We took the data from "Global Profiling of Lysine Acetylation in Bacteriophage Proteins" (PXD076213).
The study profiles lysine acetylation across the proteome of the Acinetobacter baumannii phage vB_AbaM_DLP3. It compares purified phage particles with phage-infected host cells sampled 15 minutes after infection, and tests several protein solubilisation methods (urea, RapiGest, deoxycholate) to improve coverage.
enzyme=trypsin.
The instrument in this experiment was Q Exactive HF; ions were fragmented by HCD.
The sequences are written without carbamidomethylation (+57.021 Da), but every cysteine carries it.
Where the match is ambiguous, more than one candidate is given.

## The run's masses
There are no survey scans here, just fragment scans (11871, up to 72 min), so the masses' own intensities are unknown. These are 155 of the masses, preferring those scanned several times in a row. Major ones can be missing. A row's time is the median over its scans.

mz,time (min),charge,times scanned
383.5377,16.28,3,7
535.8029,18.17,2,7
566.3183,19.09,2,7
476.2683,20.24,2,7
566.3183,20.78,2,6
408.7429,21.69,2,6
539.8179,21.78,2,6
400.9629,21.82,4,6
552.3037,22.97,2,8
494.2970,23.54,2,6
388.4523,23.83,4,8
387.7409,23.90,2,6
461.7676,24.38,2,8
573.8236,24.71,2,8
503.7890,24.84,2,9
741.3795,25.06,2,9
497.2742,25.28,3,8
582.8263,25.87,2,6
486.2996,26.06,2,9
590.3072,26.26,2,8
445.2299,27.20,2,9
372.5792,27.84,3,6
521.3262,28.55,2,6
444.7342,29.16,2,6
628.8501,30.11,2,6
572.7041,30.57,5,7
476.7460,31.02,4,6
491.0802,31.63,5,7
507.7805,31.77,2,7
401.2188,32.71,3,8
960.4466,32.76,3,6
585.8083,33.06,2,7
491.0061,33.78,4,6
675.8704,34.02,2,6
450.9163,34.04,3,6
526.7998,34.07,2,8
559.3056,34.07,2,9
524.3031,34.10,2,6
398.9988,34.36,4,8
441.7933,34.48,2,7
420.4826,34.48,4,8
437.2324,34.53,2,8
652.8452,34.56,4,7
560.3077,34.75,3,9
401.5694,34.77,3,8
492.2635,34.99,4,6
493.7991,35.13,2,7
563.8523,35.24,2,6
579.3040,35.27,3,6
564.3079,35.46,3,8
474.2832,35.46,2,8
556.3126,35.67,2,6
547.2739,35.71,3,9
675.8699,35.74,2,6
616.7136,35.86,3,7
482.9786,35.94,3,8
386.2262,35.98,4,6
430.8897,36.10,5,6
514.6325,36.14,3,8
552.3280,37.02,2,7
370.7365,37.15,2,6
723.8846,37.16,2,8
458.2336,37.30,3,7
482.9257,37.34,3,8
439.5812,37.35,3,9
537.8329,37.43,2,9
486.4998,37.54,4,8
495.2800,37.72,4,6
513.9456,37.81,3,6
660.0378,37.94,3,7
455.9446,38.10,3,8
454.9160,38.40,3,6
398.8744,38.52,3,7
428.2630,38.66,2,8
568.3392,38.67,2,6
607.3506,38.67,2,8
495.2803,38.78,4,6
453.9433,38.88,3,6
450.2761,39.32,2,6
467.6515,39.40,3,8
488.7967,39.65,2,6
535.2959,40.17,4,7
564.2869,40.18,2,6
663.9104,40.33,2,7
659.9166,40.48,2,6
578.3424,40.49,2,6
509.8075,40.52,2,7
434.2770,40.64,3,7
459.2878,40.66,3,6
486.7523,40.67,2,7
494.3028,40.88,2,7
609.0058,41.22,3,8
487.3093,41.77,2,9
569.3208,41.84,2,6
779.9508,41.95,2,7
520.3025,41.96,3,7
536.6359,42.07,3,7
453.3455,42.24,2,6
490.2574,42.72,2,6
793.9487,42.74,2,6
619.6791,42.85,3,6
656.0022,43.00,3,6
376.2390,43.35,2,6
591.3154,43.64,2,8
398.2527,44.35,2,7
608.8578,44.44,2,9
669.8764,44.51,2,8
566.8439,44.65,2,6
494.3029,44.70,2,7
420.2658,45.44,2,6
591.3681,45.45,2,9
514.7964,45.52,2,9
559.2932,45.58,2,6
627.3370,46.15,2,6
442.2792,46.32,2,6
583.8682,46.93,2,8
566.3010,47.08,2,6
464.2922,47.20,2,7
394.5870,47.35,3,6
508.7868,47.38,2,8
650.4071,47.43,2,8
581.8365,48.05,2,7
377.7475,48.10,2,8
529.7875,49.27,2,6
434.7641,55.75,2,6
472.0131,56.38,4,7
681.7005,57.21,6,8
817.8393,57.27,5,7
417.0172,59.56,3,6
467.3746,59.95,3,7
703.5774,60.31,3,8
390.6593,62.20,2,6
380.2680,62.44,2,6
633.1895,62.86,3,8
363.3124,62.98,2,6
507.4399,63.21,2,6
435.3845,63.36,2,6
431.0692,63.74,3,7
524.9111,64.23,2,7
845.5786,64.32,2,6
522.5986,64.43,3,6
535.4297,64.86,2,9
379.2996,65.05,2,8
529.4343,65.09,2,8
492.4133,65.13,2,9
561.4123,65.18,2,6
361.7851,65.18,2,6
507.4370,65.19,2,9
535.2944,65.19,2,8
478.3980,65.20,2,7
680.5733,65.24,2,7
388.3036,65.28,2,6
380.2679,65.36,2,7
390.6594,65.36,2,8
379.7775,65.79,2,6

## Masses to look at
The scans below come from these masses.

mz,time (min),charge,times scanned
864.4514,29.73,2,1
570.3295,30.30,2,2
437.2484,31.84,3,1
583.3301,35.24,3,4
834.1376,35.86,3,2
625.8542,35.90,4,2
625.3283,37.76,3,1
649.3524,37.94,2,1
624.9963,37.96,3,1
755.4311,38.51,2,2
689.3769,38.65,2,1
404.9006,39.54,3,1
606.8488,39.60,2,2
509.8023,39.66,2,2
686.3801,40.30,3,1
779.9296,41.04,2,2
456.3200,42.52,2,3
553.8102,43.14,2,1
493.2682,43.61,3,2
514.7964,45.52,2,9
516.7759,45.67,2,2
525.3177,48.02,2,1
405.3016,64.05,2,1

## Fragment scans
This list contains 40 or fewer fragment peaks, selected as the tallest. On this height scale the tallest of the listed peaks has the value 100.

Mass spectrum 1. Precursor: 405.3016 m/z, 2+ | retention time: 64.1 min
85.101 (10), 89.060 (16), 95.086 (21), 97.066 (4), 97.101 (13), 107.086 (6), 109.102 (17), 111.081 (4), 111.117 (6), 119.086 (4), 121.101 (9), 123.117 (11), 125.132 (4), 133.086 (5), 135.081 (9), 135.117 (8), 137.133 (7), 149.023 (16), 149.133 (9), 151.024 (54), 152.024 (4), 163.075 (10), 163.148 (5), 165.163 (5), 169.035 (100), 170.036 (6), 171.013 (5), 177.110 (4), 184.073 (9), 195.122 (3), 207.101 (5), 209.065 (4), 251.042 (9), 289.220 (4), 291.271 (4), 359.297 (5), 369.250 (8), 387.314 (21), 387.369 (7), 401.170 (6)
Matched peaks: -
Peptide: no peptide assigned

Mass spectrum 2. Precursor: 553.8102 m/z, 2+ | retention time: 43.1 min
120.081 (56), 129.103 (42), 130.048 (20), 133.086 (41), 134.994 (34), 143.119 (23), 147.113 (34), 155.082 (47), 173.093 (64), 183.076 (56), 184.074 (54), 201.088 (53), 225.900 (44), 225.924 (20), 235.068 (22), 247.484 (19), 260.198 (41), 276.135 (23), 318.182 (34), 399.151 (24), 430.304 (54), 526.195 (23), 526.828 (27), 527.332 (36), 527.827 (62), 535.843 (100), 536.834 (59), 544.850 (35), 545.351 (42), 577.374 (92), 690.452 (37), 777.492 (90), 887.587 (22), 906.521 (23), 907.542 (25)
Matched peaks: y1 (147.11) | y2 (260.20) | y4 (430.30) | y5 (577.37) | y6 (690.45) | y7 (777.49) | b2 (201.09) | y1-H2O (129.10) | b2-H2O (183.08) | b4-H2O (399.15) | a2 (173.09) | internal IFG (318.18) | Imm-F (120.08)
Peptide: EAESIFGILK, very strong, 99%

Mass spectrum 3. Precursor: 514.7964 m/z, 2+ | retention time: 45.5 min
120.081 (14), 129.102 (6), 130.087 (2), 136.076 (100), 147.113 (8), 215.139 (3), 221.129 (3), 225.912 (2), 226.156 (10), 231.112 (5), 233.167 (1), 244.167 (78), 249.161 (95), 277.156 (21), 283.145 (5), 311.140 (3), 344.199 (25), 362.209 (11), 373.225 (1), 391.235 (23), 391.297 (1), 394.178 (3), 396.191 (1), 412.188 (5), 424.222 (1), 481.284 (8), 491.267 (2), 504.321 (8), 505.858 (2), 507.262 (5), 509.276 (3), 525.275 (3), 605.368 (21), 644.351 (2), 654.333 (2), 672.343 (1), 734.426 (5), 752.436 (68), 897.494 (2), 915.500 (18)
Matched peaks: y1 (147.11) | y2 (244.17) | y3 (391.24) | y4 (504.32) | y5 (605.37) | y6 (752.44) | y7 (915.50) | b2 (277.16) | b3 (424.22) | b4 (525.28) | y1-H2O (129.10) | y1-NH3 (130.09) | y2-H2O (226.16) | y3-H2O (373.23) | y6-H2O (734.43) | y7-H2O (897.49) | b4-H2O (507.26) | a2 (249.16) | internal TL (215.14) | internal YF-CO (283.15) | internal YF (311.14) | internal FTL-H2O (344.20) | internal FTL (362.21) | internal YFT-H2O (394.18) | internal YFT (412.19) | internal FTLF (509.28) | Imm-F (120.08) | Imm-Y (136.08)
Peptide: LYFTLFPK, very strong, 99%

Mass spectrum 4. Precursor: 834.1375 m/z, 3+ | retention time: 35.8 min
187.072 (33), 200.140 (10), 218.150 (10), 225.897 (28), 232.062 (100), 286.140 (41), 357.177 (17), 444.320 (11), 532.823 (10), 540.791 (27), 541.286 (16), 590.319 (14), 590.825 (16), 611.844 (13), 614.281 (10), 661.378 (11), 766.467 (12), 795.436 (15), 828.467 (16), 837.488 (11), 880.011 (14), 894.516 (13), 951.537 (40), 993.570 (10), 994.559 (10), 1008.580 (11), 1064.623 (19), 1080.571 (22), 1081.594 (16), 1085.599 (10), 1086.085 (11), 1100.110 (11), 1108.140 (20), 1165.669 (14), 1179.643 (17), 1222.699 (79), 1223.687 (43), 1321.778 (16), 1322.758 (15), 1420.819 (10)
Matched peaks: y2 (218.15) | y4 (444.32) | y7 (766.47) | y8 (837.49) | y9 (951.54) | y10 (1064.62) | y10++ (532.82) | y11 (1165.67) | y12 (1222.70) | y12++ (611.84) | y13 (1321.78) | y13++ (661.38) | y14 (1420.82) | y17++ (880.01) | y19++ (1008.58) | y21++ (1108.14) | b2 (187.07) | b3 (286.14) | b4 (357.18) | b6 (614.28) | b10 (1080.57) | b10++ (540.79) | b11 (1179.64) | b11++ (590.32) | b21++ (1085.60) | y2-H2O (200.14) | prec-NH3+++ (828.47) | b11++ 13C (590.83)
Peptide: DAVAQEKPLQVVGTINANHALLAK, very strong, 99%

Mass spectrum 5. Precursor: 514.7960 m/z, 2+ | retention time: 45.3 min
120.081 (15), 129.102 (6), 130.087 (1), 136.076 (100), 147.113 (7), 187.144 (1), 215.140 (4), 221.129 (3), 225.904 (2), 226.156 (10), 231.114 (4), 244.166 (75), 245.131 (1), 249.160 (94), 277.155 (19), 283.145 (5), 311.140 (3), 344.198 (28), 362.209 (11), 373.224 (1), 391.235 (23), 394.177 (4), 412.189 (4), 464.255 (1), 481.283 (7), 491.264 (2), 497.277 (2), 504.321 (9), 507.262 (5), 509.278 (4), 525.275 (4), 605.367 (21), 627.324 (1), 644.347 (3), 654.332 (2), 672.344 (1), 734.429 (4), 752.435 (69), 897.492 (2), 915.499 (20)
Same precursor as scan 3 and at about the same time. The peaks in common include that scan's b4, y1, y2, y3, y4, y5, y6 and y7.
Matched peaks: y1 (147.11) | y2 (244.17) | y3 (391.24) | y4 (504.32) | y5 (605.37) | y6 (752.44) | y7 (915.50) | b2 (277.16) | b4 (525.28) | y1-H2O (129.10) | y1-NH3 (130.09) | y2-H2O (226.16) | y3-H2O (373.22) | y6-H2O (734.43) | y7-H2O (897.49) | b4-H2O (507.26) | a2 (249.16) | a4 (497.28) | internal TL-CO (187.14) | internal TL (215.14) | internal FP (245.13) | internal YF-CO (283.15) | internal YF (311.14) | internal FTL-H2O (344.20) | internal FTL (362.21) | internal YFT-H2O (394.18) | internal YFT (412.19) | internal FTLF (509.28) | Imm-F (120.08) | Imm-Y (136.08)
Peptide: LYFTLFPK, very strong, 99%

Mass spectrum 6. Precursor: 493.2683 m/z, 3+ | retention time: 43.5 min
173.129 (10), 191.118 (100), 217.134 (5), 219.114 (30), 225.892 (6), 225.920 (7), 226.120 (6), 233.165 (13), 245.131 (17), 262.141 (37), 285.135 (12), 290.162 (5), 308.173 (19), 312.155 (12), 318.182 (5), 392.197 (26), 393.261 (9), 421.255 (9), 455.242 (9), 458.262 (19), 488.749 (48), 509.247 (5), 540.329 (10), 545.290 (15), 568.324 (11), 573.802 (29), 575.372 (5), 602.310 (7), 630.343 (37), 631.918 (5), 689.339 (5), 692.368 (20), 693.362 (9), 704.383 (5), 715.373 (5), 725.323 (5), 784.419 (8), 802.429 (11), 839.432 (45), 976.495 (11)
Matched peaks: y2 (262.14) | y4 (458.26) | y5 (545.29) | y6 (692.37) | y7 (839.43) | y8 (976.50) | y8++ (488.75) | y10++ (573.80) | y11++ (630.34) | b2 (219.11) | a2 (191.12) | internal HF (285.14) | internal GLH (308.17) | internal PVD (312.16) | internal FIG (318.18) | internal IGLH (421.26) | internal GLHF (455.24)
Peptide: AFIGLHFFSPVDK, very strong, 99%

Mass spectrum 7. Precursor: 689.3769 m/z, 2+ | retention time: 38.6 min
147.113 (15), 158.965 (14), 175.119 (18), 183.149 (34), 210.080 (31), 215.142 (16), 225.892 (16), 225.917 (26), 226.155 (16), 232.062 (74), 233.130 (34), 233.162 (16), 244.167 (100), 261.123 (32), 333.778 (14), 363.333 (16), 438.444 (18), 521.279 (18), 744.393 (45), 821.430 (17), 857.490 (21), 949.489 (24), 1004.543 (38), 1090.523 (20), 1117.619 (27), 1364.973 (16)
Matched peaks: y1 (147.11) | y2 (244.17) | y7 (744.39) | y8 (857.49) | y9 (1004.54) | y10 (1117.62) | b2 (261.12) | b4 (521.28) | y2-H2O (226.16) | a2 (233.13)
Peptide: YPIFIGSQLDPK, very strong, 99%

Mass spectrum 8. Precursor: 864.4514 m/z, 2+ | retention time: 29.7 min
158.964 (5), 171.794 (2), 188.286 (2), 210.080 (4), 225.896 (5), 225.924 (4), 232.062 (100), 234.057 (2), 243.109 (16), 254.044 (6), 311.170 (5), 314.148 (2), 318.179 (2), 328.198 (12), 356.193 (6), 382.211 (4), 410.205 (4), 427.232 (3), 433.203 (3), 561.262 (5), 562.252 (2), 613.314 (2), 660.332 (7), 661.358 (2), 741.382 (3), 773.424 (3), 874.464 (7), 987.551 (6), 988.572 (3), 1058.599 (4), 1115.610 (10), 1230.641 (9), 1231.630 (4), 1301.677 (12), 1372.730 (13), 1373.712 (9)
Matched peaks: y3 (318.18) | y4 (433.20) | y5 (561.26) | y6 (660.33) | y7 (773.42) | y8 (874.46) | y9 (987.55) | y10 (1058.60) | y11 (1115.61) | y12 (1230.64) | y13 (1301.68) | y14 (1372.73) | b3 (243.11) | b4 (356.19) | b5 (427.23) | b5-NH3 (410.21) | a4 (328.20)
Peptide: AGNIAADGAITIVQDGNK, very strong, 99%

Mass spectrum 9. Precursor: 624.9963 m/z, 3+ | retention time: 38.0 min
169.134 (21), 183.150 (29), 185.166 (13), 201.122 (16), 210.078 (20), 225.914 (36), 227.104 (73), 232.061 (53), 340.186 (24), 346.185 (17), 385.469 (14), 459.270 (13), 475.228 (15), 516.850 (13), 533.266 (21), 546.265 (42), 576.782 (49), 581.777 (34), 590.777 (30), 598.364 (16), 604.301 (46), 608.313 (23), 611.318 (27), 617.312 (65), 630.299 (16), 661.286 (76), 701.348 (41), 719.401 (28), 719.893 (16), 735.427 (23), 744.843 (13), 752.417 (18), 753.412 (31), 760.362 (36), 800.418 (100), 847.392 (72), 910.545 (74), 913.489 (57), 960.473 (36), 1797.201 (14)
Matched peaks: y3 (346.19) | y4 (475.23) | y5 (546.27) | y6 (661.29) | y7 (760.36) | y8 (847.39) | y9 (960.47) | b6 (630.30) | b7 (701.35) | b8 (800.42) | b9 (913.49)
Peptide: KGDTVEAVILSVDAEGNR, very strong, 99%

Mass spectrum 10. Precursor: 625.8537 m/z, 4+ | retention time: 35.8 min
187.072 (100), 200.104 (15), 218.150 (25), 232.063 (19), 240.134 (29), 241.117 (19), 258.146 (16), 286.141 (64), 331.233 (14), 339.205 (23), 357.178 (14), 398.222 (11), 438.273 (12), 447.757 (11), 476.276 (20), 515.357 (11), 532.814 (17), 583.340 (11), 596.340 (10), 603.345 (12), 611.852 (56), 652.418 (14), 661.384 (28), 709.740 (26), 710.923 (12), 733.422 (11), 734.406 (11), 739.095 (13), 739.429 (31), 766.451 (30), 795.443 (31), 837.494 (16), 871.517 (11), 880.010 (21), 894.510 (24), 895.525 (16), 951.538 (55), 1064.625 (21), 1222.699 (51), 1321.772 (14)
The same neutral mass as scan 4, in a different charge state and at about the same time. The peaks in common include scan 4's y9, y10, y10++, y12, y12++, y13, y13++ and y17++.
Matched peaks: y2 (218.15) | y3 (331.23) | y5 (515.36) | y6 (652.42) | y7 (766.45) | y8 (837.49) | y9 (951.54) | y9++ (476.28) | y10 (1064.63) | y10++ (532.81) | y11++ (583.34) | y12 (1222.70) | y12++ (611.85) | y13 (1321.77) | y13++ (661.38) | y14++ (710.92) | y17++ (880.01) | y21+++ (739.10) | b2 (187.07) | b3 (286.14) | b4 (357.18) | y12-NH3++ (603.35) | y17-NH3++ (871.52) | a3 (258.15) | internal AQ (200.10) | internal PLQ (339.21) | internal PLQV (438.27) | y21+++ 13C (739.43)
Peptide: DAVAQEKPLQVVGTINANHALLAK, very strong, 99%

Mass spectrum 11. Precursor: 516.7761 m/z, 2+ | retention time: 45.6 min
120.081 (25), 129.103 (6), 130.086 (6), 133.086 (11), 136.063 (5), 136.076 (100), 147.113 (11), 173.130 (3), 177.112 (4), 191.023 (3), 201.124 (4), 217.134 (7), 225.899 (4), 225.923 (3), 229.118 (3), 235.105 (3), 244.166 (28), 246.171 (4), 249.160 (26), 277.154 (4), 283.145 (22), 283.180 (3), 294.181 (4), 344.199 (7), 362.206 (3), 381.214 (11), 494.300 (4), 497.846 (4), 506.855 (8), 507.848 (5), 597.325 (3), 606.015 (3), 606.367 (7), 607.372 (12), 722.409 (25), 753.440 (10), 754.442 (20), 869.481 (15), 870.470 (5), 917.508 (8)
Matched peaks: y1 (147.11) | y2 (294.18) | y3 (381.21) | y4 (494.30) | y6 (722.41) | y7 (869.48) | y1-H2O (129.10) | y1-NH3 (130.09) | y2-NH3 (277.15) | a2 (283.15) | internal LS-CO (173.13) | internal LS (201.12) | internal DL (229.12) | Imm-F (120.08) | Imm-Y (136.08)
Peptide: YFDLLSFK, very strong, 99%

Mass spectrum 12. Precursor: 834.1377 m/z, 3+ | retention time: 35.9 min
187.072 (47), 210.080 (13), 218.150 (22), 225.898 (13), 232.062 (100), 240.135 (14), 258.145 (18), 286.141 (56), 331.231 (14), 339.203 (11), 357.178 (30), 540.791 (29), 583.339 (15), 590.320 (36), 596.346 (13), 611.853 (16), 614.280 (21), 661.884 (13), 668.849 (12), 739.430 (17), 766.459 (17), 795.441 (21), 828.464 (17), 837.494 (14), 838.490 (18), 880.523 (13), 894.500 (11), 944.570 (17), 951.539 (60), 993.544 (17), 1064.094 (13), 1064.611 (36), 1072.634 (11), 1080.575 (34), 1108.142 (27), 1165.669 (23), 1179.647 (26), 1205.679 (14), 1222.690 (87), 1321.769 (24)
The same precursor as scan 4 and at about the same time. The peaks in common include scan 4's y8, y9, y10, y11, y12, y12++, y13 and y21++.
Matched peaks: y2 (218.15) | y3 (331.23) | y7 (766.46) | y8 (837.49) | y9 (951.54) | y10 (1064.61) | y11 (1165.67) | y11++ (583.34) | y12 (1222.69) | y12++ (611.85) | y13 (1321.77) | y20++ (1072.63) | y21++ (1108.14) | b2 (187.07) | b3 (286.14) | b4 (357.18) | b6 (614.28) | b10 (1080.58) | b10++ (540.79) | b11 (1179.65) | b11++ (590.32) | b19++ (993.54) | y12-NH3 (1205.68) | y20-NH3++ (1064.09) | a3 (258.15) | prec-NH3+++ (828.46) | internal PLQ (339.20)
Peptide: DAVAQEKPLQVVGTINANHALLAK, very strong, 99%

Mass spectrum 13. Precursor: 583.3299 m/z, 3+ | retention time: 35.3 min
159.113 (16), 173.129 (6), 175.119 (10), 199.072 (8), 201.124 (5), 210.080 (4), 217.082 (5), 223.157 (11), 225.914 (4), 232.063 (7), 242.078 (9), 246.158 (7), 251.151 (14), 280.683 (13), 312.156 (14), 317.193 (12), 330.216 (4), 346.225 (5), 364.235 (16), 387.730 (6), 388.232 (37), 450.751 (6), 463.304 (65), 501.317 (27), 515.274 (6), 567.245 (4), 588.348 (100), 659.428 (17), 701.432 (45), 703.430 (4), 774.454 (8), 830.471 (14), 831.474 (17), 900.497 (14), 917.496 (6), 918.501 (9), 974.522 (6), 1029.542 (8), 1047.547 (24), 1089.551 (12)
Matched peaks: y1 (175.12) | y2 (246.16) | y3 (317.19) | y4 (388.23) | y5 (501.32) | y6 (588.35) | y7 (701.43) | y8 (830.47) | y9 (917.50) | y10 (974.52) | y11 (1089.55) | b2 (251.15) | b3 (364.24) | b4 (463.30) | b5++ (280.68) | b6 (659.43) | b6++ (330.22) | b7 (774.45) | b7++ (387.73) | b8 (831.47) | b9 (918.50) | b10 (1047.55) | b3-H2O (346.23) | b9-H2O (900.50) | b9-H2O++ (450.75) | b10-H2O (1029.54) | b10-H2O++ (515.27) | a2 (223.16) | internal IS-CO (173.13) | internal SE-H2O (199.07) | internal IS (201.12) | internal SE (217.08) | internal PVD (312.16)
Peptide: HIIVPVDGSEISLAAAR, very strong, 99%

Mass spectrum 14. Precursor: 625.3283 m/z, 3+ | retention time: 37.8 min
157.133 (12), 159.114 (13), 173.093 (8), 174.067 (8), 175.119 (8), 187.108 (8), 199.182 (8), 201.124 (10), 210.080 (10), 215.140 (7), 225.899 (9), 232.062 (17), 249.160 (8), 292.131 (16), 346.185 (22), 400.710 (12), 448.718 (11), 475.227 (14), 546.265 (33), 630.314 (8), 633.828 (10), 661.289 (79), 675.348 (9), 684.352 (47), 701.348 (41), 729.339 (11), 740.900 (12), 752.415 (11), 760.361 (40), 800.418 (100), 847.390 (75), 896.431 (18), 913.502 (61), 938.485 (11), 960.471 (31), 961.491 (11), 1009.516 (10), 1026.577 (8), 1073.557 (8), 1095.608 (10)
Matched peaks: y1 (175.12) | y3 (346.19) | y4 (475.23) | y5 (546.27) | y6 (661.29) | y7 (760.36) | y8 (847.39) | y9 (960.47) | y10 (1073.56) | b6 (630.31) | b7 (701.35) | b8 (800.42) | b8++ (400.71) | b9 (913.50) | b10 (1026.58) | b11-H2O (1095.61) | internal SV-CO (159.11) | internal SV (187.11) | internal TV (201.12)
Peptide: KGDTVEAVILSVDAEGNR as its M+1 isotope, very strong, 99%

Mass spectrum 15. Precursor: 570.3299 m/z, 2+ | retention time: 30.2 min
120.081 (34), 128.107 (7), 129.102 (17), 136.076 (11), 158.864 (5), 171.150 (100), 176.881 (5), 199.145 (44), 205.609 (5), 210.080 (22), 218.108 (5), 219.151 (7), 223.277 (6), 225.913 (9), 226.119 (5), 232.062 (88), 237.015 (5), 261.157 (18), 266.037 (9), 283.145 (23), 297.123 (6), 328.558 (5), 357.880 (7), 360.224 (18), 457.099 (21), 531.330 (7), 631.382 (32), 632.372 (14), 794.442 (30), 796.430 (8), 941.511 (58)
Matched peaks: y2 (261.16) | y3 (360.22) | y6 (631.38) | y7 (794.44) | y8 (941.51) | b2 (199.15) | y1-H2O (129.10) | a2 (171.15) | Imm-F (120.08) | Imm-Y (136.08)
Peptide: VVFYTGIVNK, very strong, 99%

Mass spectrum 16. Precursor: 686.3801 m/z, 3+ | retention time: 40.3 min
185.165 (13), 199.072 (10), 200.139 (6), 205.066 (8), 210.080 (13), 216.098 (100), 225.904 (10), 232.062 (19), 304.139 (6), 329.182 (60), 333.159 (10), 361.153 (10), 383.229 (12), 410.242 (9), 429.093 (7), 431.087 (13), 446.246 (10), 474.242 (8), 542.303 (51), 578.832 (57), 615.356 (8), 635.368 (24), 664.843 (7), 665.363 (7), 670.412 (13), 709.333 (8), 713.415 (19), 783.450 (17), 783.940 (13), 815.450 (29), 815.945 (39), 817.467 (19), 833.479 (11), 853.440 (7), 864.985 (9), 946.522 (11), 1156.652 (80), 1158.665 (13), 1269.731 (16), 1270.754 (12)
Matched peaks: y5 (542.30) | y6 (670.41) | y7 (817.47) | y8 (946.52) | y10 (1156.65) | y10++ (578.83) | y11 (1269.73) | y11++ (635.37) | y13++ (713.42) | y15++ (815.45) | y16++ (864.99) | b2 (216.10) | b3 (329.18) | y15-CH4SO++ (783.45) | b2-NH3 (199.07) | b4-H2O (410.24) | internal GM(ox) (205.07) | internal VGM(ox)G (361.15) | internal PLEFK (615.36) | y15++ 13C (815.95)
Peptide: TNLVGM(ox)GVLPLEFKPGVNR, very strong, 99%

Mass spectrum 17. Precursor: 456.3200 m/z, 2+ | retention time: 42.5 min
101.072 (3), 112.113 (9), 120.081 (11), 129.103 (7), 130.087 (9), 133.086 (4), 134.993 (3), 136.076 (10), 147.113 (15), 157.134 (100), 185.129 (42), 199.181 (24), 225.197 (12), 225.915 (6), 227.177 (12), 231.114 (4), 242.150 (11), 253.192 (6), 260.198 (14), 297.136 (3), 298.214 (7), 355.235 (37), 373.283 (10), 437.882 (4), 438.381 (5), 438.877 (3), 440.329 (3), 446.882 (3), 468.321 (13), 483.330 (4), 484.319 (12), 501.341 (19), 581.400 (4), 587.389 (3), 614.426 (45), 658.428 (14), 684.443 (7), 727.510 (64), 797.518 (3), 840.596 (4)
Matched peaks: y1 (147.11) | y2 (260.20) | y3 (373.28) | y7 (727.51) | b2 (185.13) | b3 (242.15) | b4 (355.24) | y1-H2O (129.10) | y1-NH3 (130.09) | a2 (157.13) | internal LL-CO (199.18) | internal LL (227.18) | internal LAL (298.21)
Peptide: LAGLALLLK, strong, 90%

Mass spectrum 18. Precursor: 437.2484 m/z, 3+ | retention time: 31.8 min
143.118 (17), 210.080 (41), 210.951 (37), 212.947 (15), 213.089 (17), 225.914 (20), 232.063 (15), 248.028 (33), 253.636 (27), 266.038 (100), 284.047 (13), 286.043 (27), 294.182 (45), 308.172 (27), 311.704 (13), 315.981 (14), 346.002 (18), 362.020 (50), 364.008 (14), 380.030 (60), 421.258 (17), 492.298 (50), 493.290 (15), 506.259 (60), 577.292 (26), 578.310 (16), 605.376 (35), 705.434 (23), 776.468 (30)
Matched peaks: y2 (294.18) | y4 (506.26) | y4++ (253.64) | y5 (577.29) | b3 (308.17) | b4 (421.26) | b5 (492.30) | b6 (605.38) | a2 (143.12)
Peptide: AVHIALQAPDFK, very strong, 99%

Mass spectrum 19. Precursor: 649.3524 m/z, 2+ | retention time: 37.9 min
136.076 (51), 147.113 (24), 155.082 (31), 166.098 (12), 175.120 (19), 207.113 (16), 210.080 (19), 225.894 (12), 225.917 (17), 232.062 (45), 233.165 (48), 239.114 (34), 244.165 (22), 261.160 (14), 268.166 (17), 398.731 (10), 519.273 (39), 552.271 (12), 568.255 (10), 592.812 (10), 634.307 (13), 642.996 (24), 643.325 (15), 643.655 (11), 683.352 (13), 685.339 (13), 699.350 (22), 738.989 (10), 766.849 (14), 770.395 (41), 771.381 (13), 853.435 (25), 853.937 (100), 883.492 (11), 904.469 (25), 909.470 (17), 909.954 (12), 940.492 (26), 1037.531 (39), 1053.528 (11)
Matched peaks: y1 (147.11) | y4 (552.27) | y5 (699.35) | y6 (770.40) | y8 (940.49) | y9 (1037.53) | y9++ (519.27) | b2 (261.16) | a2 (233.17) | internal IPG (268.17) | Imm-Y (136.08)
Peptide: FIPGIAFNYQK, strong, 90%

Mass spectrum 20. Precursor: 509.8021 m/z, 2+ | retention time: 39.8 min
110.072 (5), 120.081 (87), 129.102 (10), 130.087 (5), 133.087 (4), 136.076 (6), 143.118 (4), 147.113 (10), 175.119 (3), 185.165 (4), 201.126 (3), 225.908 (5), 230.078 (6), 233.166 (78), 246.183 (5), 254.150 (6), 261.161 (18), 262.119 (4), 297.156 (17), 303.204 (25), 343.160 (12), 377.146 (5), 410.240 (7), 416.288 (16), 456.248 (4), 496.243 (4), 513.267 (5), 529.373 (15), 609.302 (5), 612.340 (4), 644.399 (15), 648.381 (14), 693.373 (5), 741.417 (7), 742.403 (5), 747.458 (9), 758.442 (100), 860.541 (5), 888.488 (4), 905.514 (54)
Matched peaks: y1 (147.11) | y2 (246.18) | y3 (303.20) | y4 (416.29) | y5 (529.37) | y6 (644.40) | y7 (758.44) | y8 (905.51) | b2 (261.16) | y1-H2O (129.10) | y1-NH3 (130.09) | y7-NH3 (741.42) | y8-NH3 (888.49) | a2 (233.17) | internal ND (230.08) | internal FN (262.12) | internal NDL (343.16) | internal FND (377.15) | internal NDLL (456.25) | Imm-F (120.08)
Peptide: LFNDLLGVK, very strong, 99%

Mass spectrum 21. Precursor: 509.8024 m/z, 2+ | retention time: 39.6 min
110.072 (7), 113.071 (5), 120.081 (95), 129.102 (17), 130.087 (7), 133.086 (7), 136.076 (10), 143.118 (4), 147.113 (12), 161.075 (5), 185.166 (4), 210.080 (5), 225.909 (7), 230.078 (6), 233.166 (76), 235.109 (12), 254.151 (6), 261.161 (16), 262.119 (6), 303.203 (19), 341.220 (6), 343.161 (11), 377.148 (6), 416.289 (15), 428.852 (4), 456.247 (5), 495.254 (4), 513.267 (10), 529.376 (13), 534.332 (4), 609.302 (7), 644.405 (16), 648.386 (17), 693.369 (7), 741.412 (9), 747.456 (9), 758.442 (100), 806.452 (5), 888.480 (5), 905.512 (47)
The same precursor as scan 20 and at about the same time. Shared peaks include that scan's b2, y1, y3, y4, y5, y6, y7 and y8.
Matched peaks: y1 (147.11) | y3 (303.20) | y4 (416.29) | y5 (529.38) | y6 (644.41) | y7 (758.44) | y8 (905.51) | b2 (261.16) | y1-H2O (129.10) | y1-NH3 (130.09) | y7-NH3 (741.41) | y8-NH3 (888.48) | a2 (233.17) | internal ND (230.08) | internal FN (262.12) | internal NDL (343.16) | internal FND (377.15) | internal NDLL (456.25) | Imm-F (120.08)
Peptide: LFNDLLGVK, very strong, 99%

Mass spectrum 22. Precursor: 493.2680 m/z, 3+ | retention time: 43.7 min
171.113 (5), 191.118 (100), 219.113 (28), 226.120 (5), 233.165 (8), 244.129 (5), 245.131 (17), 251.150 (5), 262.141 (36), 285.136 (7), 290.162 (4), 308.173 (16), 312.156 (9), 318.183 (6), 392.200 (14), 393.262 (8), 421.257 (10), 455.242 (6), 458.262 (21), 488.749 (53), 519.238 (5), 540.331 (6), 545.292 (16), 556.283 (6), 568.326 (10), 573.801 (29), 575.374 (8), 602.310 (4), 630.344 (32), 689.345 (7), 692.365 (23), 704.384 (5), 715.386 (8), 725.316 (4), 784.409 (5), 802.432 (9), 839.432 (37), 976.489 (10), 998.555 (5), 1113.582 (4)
Same precursor as scan 6 and at about the same time. The peaks in common include scan 6's y4, y5, y6, y7, y8, y8++, y10++ and y11++.
Matched peaks: y2 (262.14) | y4 (458.26) | y5 (545.29) | y6 (692.37) | y7 (839.43) | y8 (976.49) | y8++ (488.75) | y10++ (573.80) | y11++ (630.34) | b2 (219.11) | y2-H2O (244.13) | a2 (191.12) | internal IG (171.11) | internal LH (251.15) | internal HF (285.14) | internal GLH (308.17) | internal PVD (312.16) | internal FIG (318.18) | internal IGLH (421.26) | internal GLHF (455.24) | internal HFFS (519.24)
Peptide: AFIGLHFFSPVDK, very strong, 99%

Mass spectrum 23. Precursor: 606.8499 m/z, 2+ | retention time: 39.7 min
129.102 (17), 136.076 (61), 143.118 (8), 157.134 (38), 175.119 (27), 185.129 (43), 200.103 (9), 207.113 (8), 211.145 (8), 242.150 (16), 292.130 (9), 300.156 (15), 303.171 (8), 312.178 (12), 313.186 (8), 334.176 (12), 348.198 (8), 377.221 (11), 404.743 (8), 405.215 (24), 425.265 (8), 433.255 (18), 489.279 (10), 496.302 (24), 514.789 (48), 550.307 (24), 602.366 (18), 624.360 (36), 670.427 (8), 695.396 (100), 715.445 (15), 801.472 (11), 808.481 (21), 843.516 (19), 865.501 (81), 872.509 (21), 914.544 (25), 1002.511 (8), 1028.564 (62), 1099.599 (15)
Matched peaks: y1 (175.12) | y2 (312.18) | y3 (425.27) | y4 (496.30) | y5 (624.36) | y6 (695.40) | y7 (808.48) | y7++ (404.74) | y8 (865.50) | y8++ (433.26) | y9 (1028.56) | y9++ (514.79) | y10 (1099.60) | y10++ (550.31) | b2 (185.13) | b3 (348.20) | b4 (405.22) | a2 (157.13) | a4 (377.22) | internal AQ (200.10) | internal GIA (242.15) | internal AYG (292.13) | internal IAQ (313.19) | internal YGI (334.18) | Imm-Y (136.08)
Peptide: IAYGIAQALHR, very strong, 99%

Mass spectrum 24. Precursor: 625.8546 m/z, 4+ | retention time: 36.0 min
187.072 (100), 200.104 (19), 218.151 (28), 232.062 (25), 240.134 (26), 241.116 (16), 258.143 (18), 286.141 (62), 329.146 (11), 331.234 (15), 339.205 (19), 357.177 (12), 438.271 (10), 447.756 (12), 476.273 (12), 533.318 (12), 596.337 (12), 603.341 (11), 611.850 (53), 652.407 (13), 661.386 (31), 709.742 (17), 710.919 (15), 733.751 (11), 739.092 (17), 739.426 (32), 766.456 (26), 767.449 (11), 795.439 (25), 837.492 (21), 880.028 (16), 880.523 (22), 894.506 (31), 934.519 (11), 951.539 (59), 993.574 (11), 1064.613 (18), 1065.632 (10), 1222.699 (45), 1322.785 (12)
The same neutral mass as scan 4, at another charge and at about the same time. The peaks in common include scan 4's y7, y8, y9, y10, y12, y12++, y13++ and y17++.
Matched peaks: y2 (218.15) | y3 (331.23) | y6 (652.41) | y7 (766.46) | y8 (837.49) | y9 (951.54) | y9++ (476.27) | y10 (1064.61) | y12 (1222.70) | y12++ (611.85) | y13++ (661.39) | y14++ (710.92) | y17++ (880.03) | y21+++ (739.09) | b2 (187.07) | b3 (286.14) | b4 (357.18) | y9-NH3 (934.52) | y12-NH3++ (603.34) | a3 (258.14) | internal AQ (200.10) | internal AQE (329.15) | internal PLQ (339.21) | internal PLQV (438.27) | y21+++ 13C (739.43) | y17++ 13C (880.52)
Peptide: DAVAQEKPLQVVGTINANHALLAK, very strong, 99%

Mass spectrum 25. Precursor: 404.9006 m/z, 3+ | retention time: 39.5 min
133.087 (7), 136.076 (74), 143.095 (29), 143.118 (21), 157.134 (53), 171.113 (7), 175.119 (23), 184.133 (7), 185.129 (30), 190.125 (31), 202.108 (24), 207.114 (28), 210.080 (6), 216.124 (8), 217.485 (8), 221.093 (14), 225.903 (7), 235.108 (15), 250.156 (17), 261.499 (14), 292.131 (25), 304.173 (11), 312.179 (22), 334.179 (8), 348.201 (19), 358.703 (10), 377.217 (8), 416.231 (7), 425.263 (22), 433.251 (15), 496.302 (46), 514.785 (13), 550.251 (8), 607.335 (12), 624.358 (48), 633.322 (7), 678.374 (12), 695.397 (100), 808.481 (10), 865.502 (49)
Same neutral mass as scan 23, in a different charge state and at about the same time. Shared peaks include scan 23's y3, y4, y5, y6, y7, y8, y8++ and y9++.
Matched peaks: y1 (175.12) | y2 (312.18) | y3 (425.26) | y4 (496.30) | y5 (624.36) | y6 (695.40) | y6++ (348.20) | y7 (808.48) | y8 (865.50) | y8++ (433.25) | y9++ (514.79) | b2 (185.13) | y5-NH3 (607.34) | y5-NH3++ (304.17) | y6-NH3 (678.37) | a2 (157.13) | internal GI-CO (143.12) | internal GI (171.11) | internal AY-CO (207.11) | internal YG (221.09) | internal AY (235.11) | internal AYG (292.13) | internal YGI (334.18) | Imm-Y (136.08)
Peptide: IAYGIAQALHR, very strong, 99%

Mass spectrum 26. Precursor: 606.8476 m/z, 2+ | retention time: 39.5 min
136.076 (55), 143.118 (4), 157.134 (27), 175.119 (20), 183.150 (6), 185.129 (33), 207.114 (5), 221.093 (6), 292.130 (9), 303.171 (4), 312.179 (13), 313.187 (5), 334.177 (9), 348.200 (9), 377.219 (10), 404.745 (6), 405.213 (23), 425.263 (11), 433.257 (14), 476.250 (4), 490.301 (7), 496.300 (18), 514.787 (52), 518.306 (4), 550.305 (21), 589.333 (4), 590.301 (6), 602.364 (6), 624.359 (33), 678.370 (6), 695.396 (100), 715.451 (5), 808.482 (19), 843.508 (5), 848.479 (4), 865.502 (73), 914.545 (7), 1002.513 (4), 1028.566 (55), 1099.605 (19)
Same neutral mass as scan 25, at another charge and at about the same time. Shared peaks include that scan's y4, y5, y6, y6++, y7, y8, y8++ and y9++.
Matched peaks: y1 (175.12) | y2 (312.18) | y3 (425.26) | y4 (496.30) | y5 (624.36) | y6 (695.40) | y6++ (348.20) | y7 (808.48) | y7++ (404.75) | y8 (865.50) | y8++ (433.26) | y9 (1028.57) | y9++ (514.79) | y10 (1099.61) | y10++ (550.31) | b2 (185.13) | b4 (405.21) | b6 (589.33) | y6-NH3 (678.37) | y8-NH3 (848.48) | a2 (157.13) | a4 (377.22) | internal YG (221.09) | internal AYG (292.13) | internal IAQ (313.19) | internal YGI (334.18) | Imm-Y (136.08)
Peptide: IAYGIAQALHR, very strong, 99%

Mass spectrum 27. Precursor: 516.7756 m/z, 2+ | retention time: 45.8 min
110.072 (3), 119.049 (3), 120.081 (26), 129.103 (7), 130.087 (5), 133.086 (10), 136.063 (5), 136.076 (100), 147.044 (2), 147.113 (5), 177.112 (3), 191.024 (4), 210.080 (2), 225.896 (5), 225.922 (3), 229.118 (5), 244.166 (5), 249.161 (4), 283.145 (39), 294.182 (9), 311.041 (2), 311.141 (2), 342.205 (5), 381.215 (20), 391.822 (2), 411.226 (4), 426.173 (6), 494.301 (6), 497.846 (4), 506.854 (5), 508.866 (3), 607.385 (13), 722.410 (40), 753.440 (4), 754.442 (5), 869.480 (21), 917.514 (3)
The same precursor as scan 11 and at about the same time. Shared peaks include that scan's y1, y2, y3, y4, y6 and y7.
Matched peaks: y1 (147.11) | y2 (294.18) | y3 (381.22) | y4 (494.30) | y5 (607.39) | y6 (722.41) | y7 (869.48) | b2 (311.14) | b3 (426.17) | y1-H2O (129.10) | y1-NH3 (130.09) | a2 (283.15) | internal DL (229.12) | internal DLL (342.21) | Imm-F (120.08) | Imm-Y (136.08)
Peptide: YFDLLSFK, very strong, 99%

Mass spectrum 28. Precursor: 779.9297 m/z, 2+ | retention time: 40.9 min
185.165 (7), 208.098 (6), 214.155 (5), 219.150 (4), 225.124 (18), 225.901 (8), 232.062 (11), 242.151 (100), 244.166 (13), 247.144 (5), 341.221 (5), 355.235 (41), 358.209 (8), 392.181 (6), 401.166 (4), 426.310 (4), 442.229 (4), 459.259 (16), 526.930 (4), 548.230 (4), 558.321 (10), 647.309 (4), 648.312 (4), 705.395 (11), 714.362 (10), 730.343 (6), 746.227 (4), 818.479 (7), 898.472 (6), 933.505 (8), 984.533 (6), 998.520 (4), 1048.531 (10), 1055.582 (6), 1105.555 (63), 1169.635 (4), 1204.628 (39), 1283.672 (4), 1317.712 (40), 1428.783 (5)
Matched peaks: y2 (244.17) | y3 (358.21) | y4 (459.26) | y5 (558.32) | y6 (705.40) | y7 (818.48) | y8 (933.51) | y9 (1048.53) | y10 (1105.56) | y11 (1204.63) | y12 (1317.71) | b2 (242.15) | b3 (355.24) | y4-NH3 (442.23) | b2-NH3 (225.12) | a2 (214.16) | internal FV-CO (219.15) | internal FV (247.14) | internal QLV (341.22) | internal GDDL (401.17)
Peptide: IQLVGDDLFVTNPK, very strong, 99%

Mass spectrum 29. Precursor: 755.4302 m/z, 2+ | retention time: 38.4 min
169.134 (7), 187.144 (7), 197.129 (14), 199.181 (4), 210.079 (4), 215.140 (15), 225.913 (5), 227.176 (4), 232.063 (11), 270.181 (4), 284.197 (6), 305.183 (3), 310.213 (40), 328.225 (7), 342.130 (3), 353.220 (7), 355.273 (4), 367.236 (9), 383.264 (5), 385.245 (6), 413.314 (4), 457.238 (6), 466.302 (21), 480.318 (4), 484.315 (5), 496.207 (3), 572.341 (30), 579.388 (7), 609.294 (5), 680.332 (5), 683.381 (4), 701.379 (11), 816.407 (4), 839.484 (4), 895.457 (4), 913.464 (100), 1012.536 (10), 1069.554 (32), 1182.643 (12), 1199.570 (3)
Matched peaks: y3 (305.18) | y6 (572.34) | y7 (701.38) | y8 (816.41) | y9 (913.46) | y9++ (457.24) | y10 (1012.54) | y11 (1069.55) | y12 (1182.64) | b2 (215.14) | b3 (328.23) | y7-H2O (683.38) | y9-H2O (895.46) | b2-H2O (197.13) | b3-H2O (310.21) | b5-H2O (480.32) | b6-H2O (579.39) | a2 (187.14) | internal IL-CO (199.18) | internal IL (227.18) | internal LGV (270.18) | internal ILG (284.20) | internal PDE (342.13) | internal LGVP (367.24) | internal ILGV (383.26) | internal TILG (385.25) | internal PDEPG (496.21) | internal PDEPGI (609.29)
Peptide: LTILGVPDEPGIASK, very strong, 99%

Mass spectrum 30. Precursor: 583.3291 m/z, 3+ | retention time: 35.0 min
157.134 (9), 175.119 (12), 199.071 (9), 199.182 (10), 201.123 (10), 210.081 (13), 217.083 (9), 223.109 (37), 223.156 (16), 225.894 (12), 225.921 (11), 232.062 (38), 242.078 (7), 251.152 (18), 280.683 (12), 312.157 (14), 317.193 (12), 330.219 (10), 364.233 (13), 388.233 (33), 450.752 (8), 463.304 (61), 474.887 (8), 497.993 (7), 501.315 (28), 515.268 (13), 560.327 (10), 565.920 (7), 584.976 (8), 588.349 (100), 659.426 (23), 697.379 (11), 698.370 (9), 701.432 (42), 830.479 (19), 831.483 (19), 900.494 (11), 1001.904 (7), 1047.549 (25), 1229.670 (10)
Same precursor as scan 13 and at about the same time. The peaks in common include that scan's b10, y1, y3, y4, y5, y6, y7 and y8.
Matched peaks: y1 (175.12) | y3 (317.19) | y4 (388.23) | y5 (501.32) | y6 (588.35) | y7 (701.43) | y8 (830.48) | b2 (251.15) | b3 (364.23) | b4 (463.30) | b5++ (280.68) | b6 (659.43) | b6++ (330.22) | b8 (831.48) | b10 (1047.55) | b9-H2O (900.49) | b9-H2O++ (450.75) | b10-H2O++ (515.27) | b12-H2O (1229.67) | a2 (223.16) | internal SE-H2O (199.07) | internal IS (201.12) | internal SE (217.08) | internal PVD (312.16)
Peptide: HIIVPVDGSEISLAAAR, very strong, 99%

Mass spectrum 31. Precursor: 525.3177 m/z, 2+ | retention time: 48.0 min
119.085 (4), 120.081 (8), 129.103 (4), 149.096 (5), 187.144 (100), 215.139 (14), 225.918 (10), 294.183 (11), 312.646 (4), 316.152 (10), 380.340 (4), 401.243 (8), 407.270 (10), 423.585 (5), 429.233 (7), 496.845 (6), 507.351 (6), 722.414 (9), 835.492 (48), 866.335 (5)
Matched peaks: y2 (294.18) | y3 (407.27) | y6 (722.41) | y7 (835.49) | b2 (215.14) | y1-H2O (129.10) | a2 (187.14) | internal LSD (316.15) | Imm-F (120.08)
Peptide: TILSDILFK, very strong, 99%

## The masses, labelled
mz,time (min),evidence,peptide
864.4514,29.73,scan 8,AGNIAADGAITIVQDGNK
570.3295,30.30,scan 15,VVFYTGIVNK
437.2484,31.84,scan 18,AVHIALQAPDFK
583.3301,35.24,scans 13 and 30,HIIVPVDGSEISLAAAR
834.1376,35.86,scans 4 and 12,DAVAQEKPLQVVGTINANHALLAK
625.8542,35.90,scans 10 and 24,DAVAQEKPLQVVGTINANHALLAK
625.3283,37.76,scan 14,KGDTVEAVILSVDAEGNR as its M+1 isotope
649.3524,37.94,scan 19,FIPGIAFNYQK
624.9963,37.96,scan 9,KGDTVEAVILSVDAEGNR
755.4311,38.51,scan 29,LTILGVPDEPGIASK
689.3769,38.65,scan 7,YPIFIGSQLDPK
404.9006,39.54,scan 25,IAYGIAQALHR
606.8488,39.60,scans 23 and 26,IAYGIAQALHR
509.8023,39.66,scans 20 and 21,LFNDLLGVK
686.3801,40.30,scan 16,TNLVGM(ox)GVLPLEFKPGVNR
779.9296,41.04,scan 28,IQLVGDDLFVTNPK
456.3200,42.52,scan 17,LAGLALLLK
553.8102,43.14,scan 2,EAESIFGILK
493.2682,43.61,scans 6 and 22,AFIGLHFFSPVDK
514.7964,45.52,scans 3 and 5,LYFTLFPK
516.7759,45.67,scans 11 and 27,YFDLLSFK
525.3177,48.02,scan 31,TILSDILFK
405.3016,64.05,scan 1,unassigned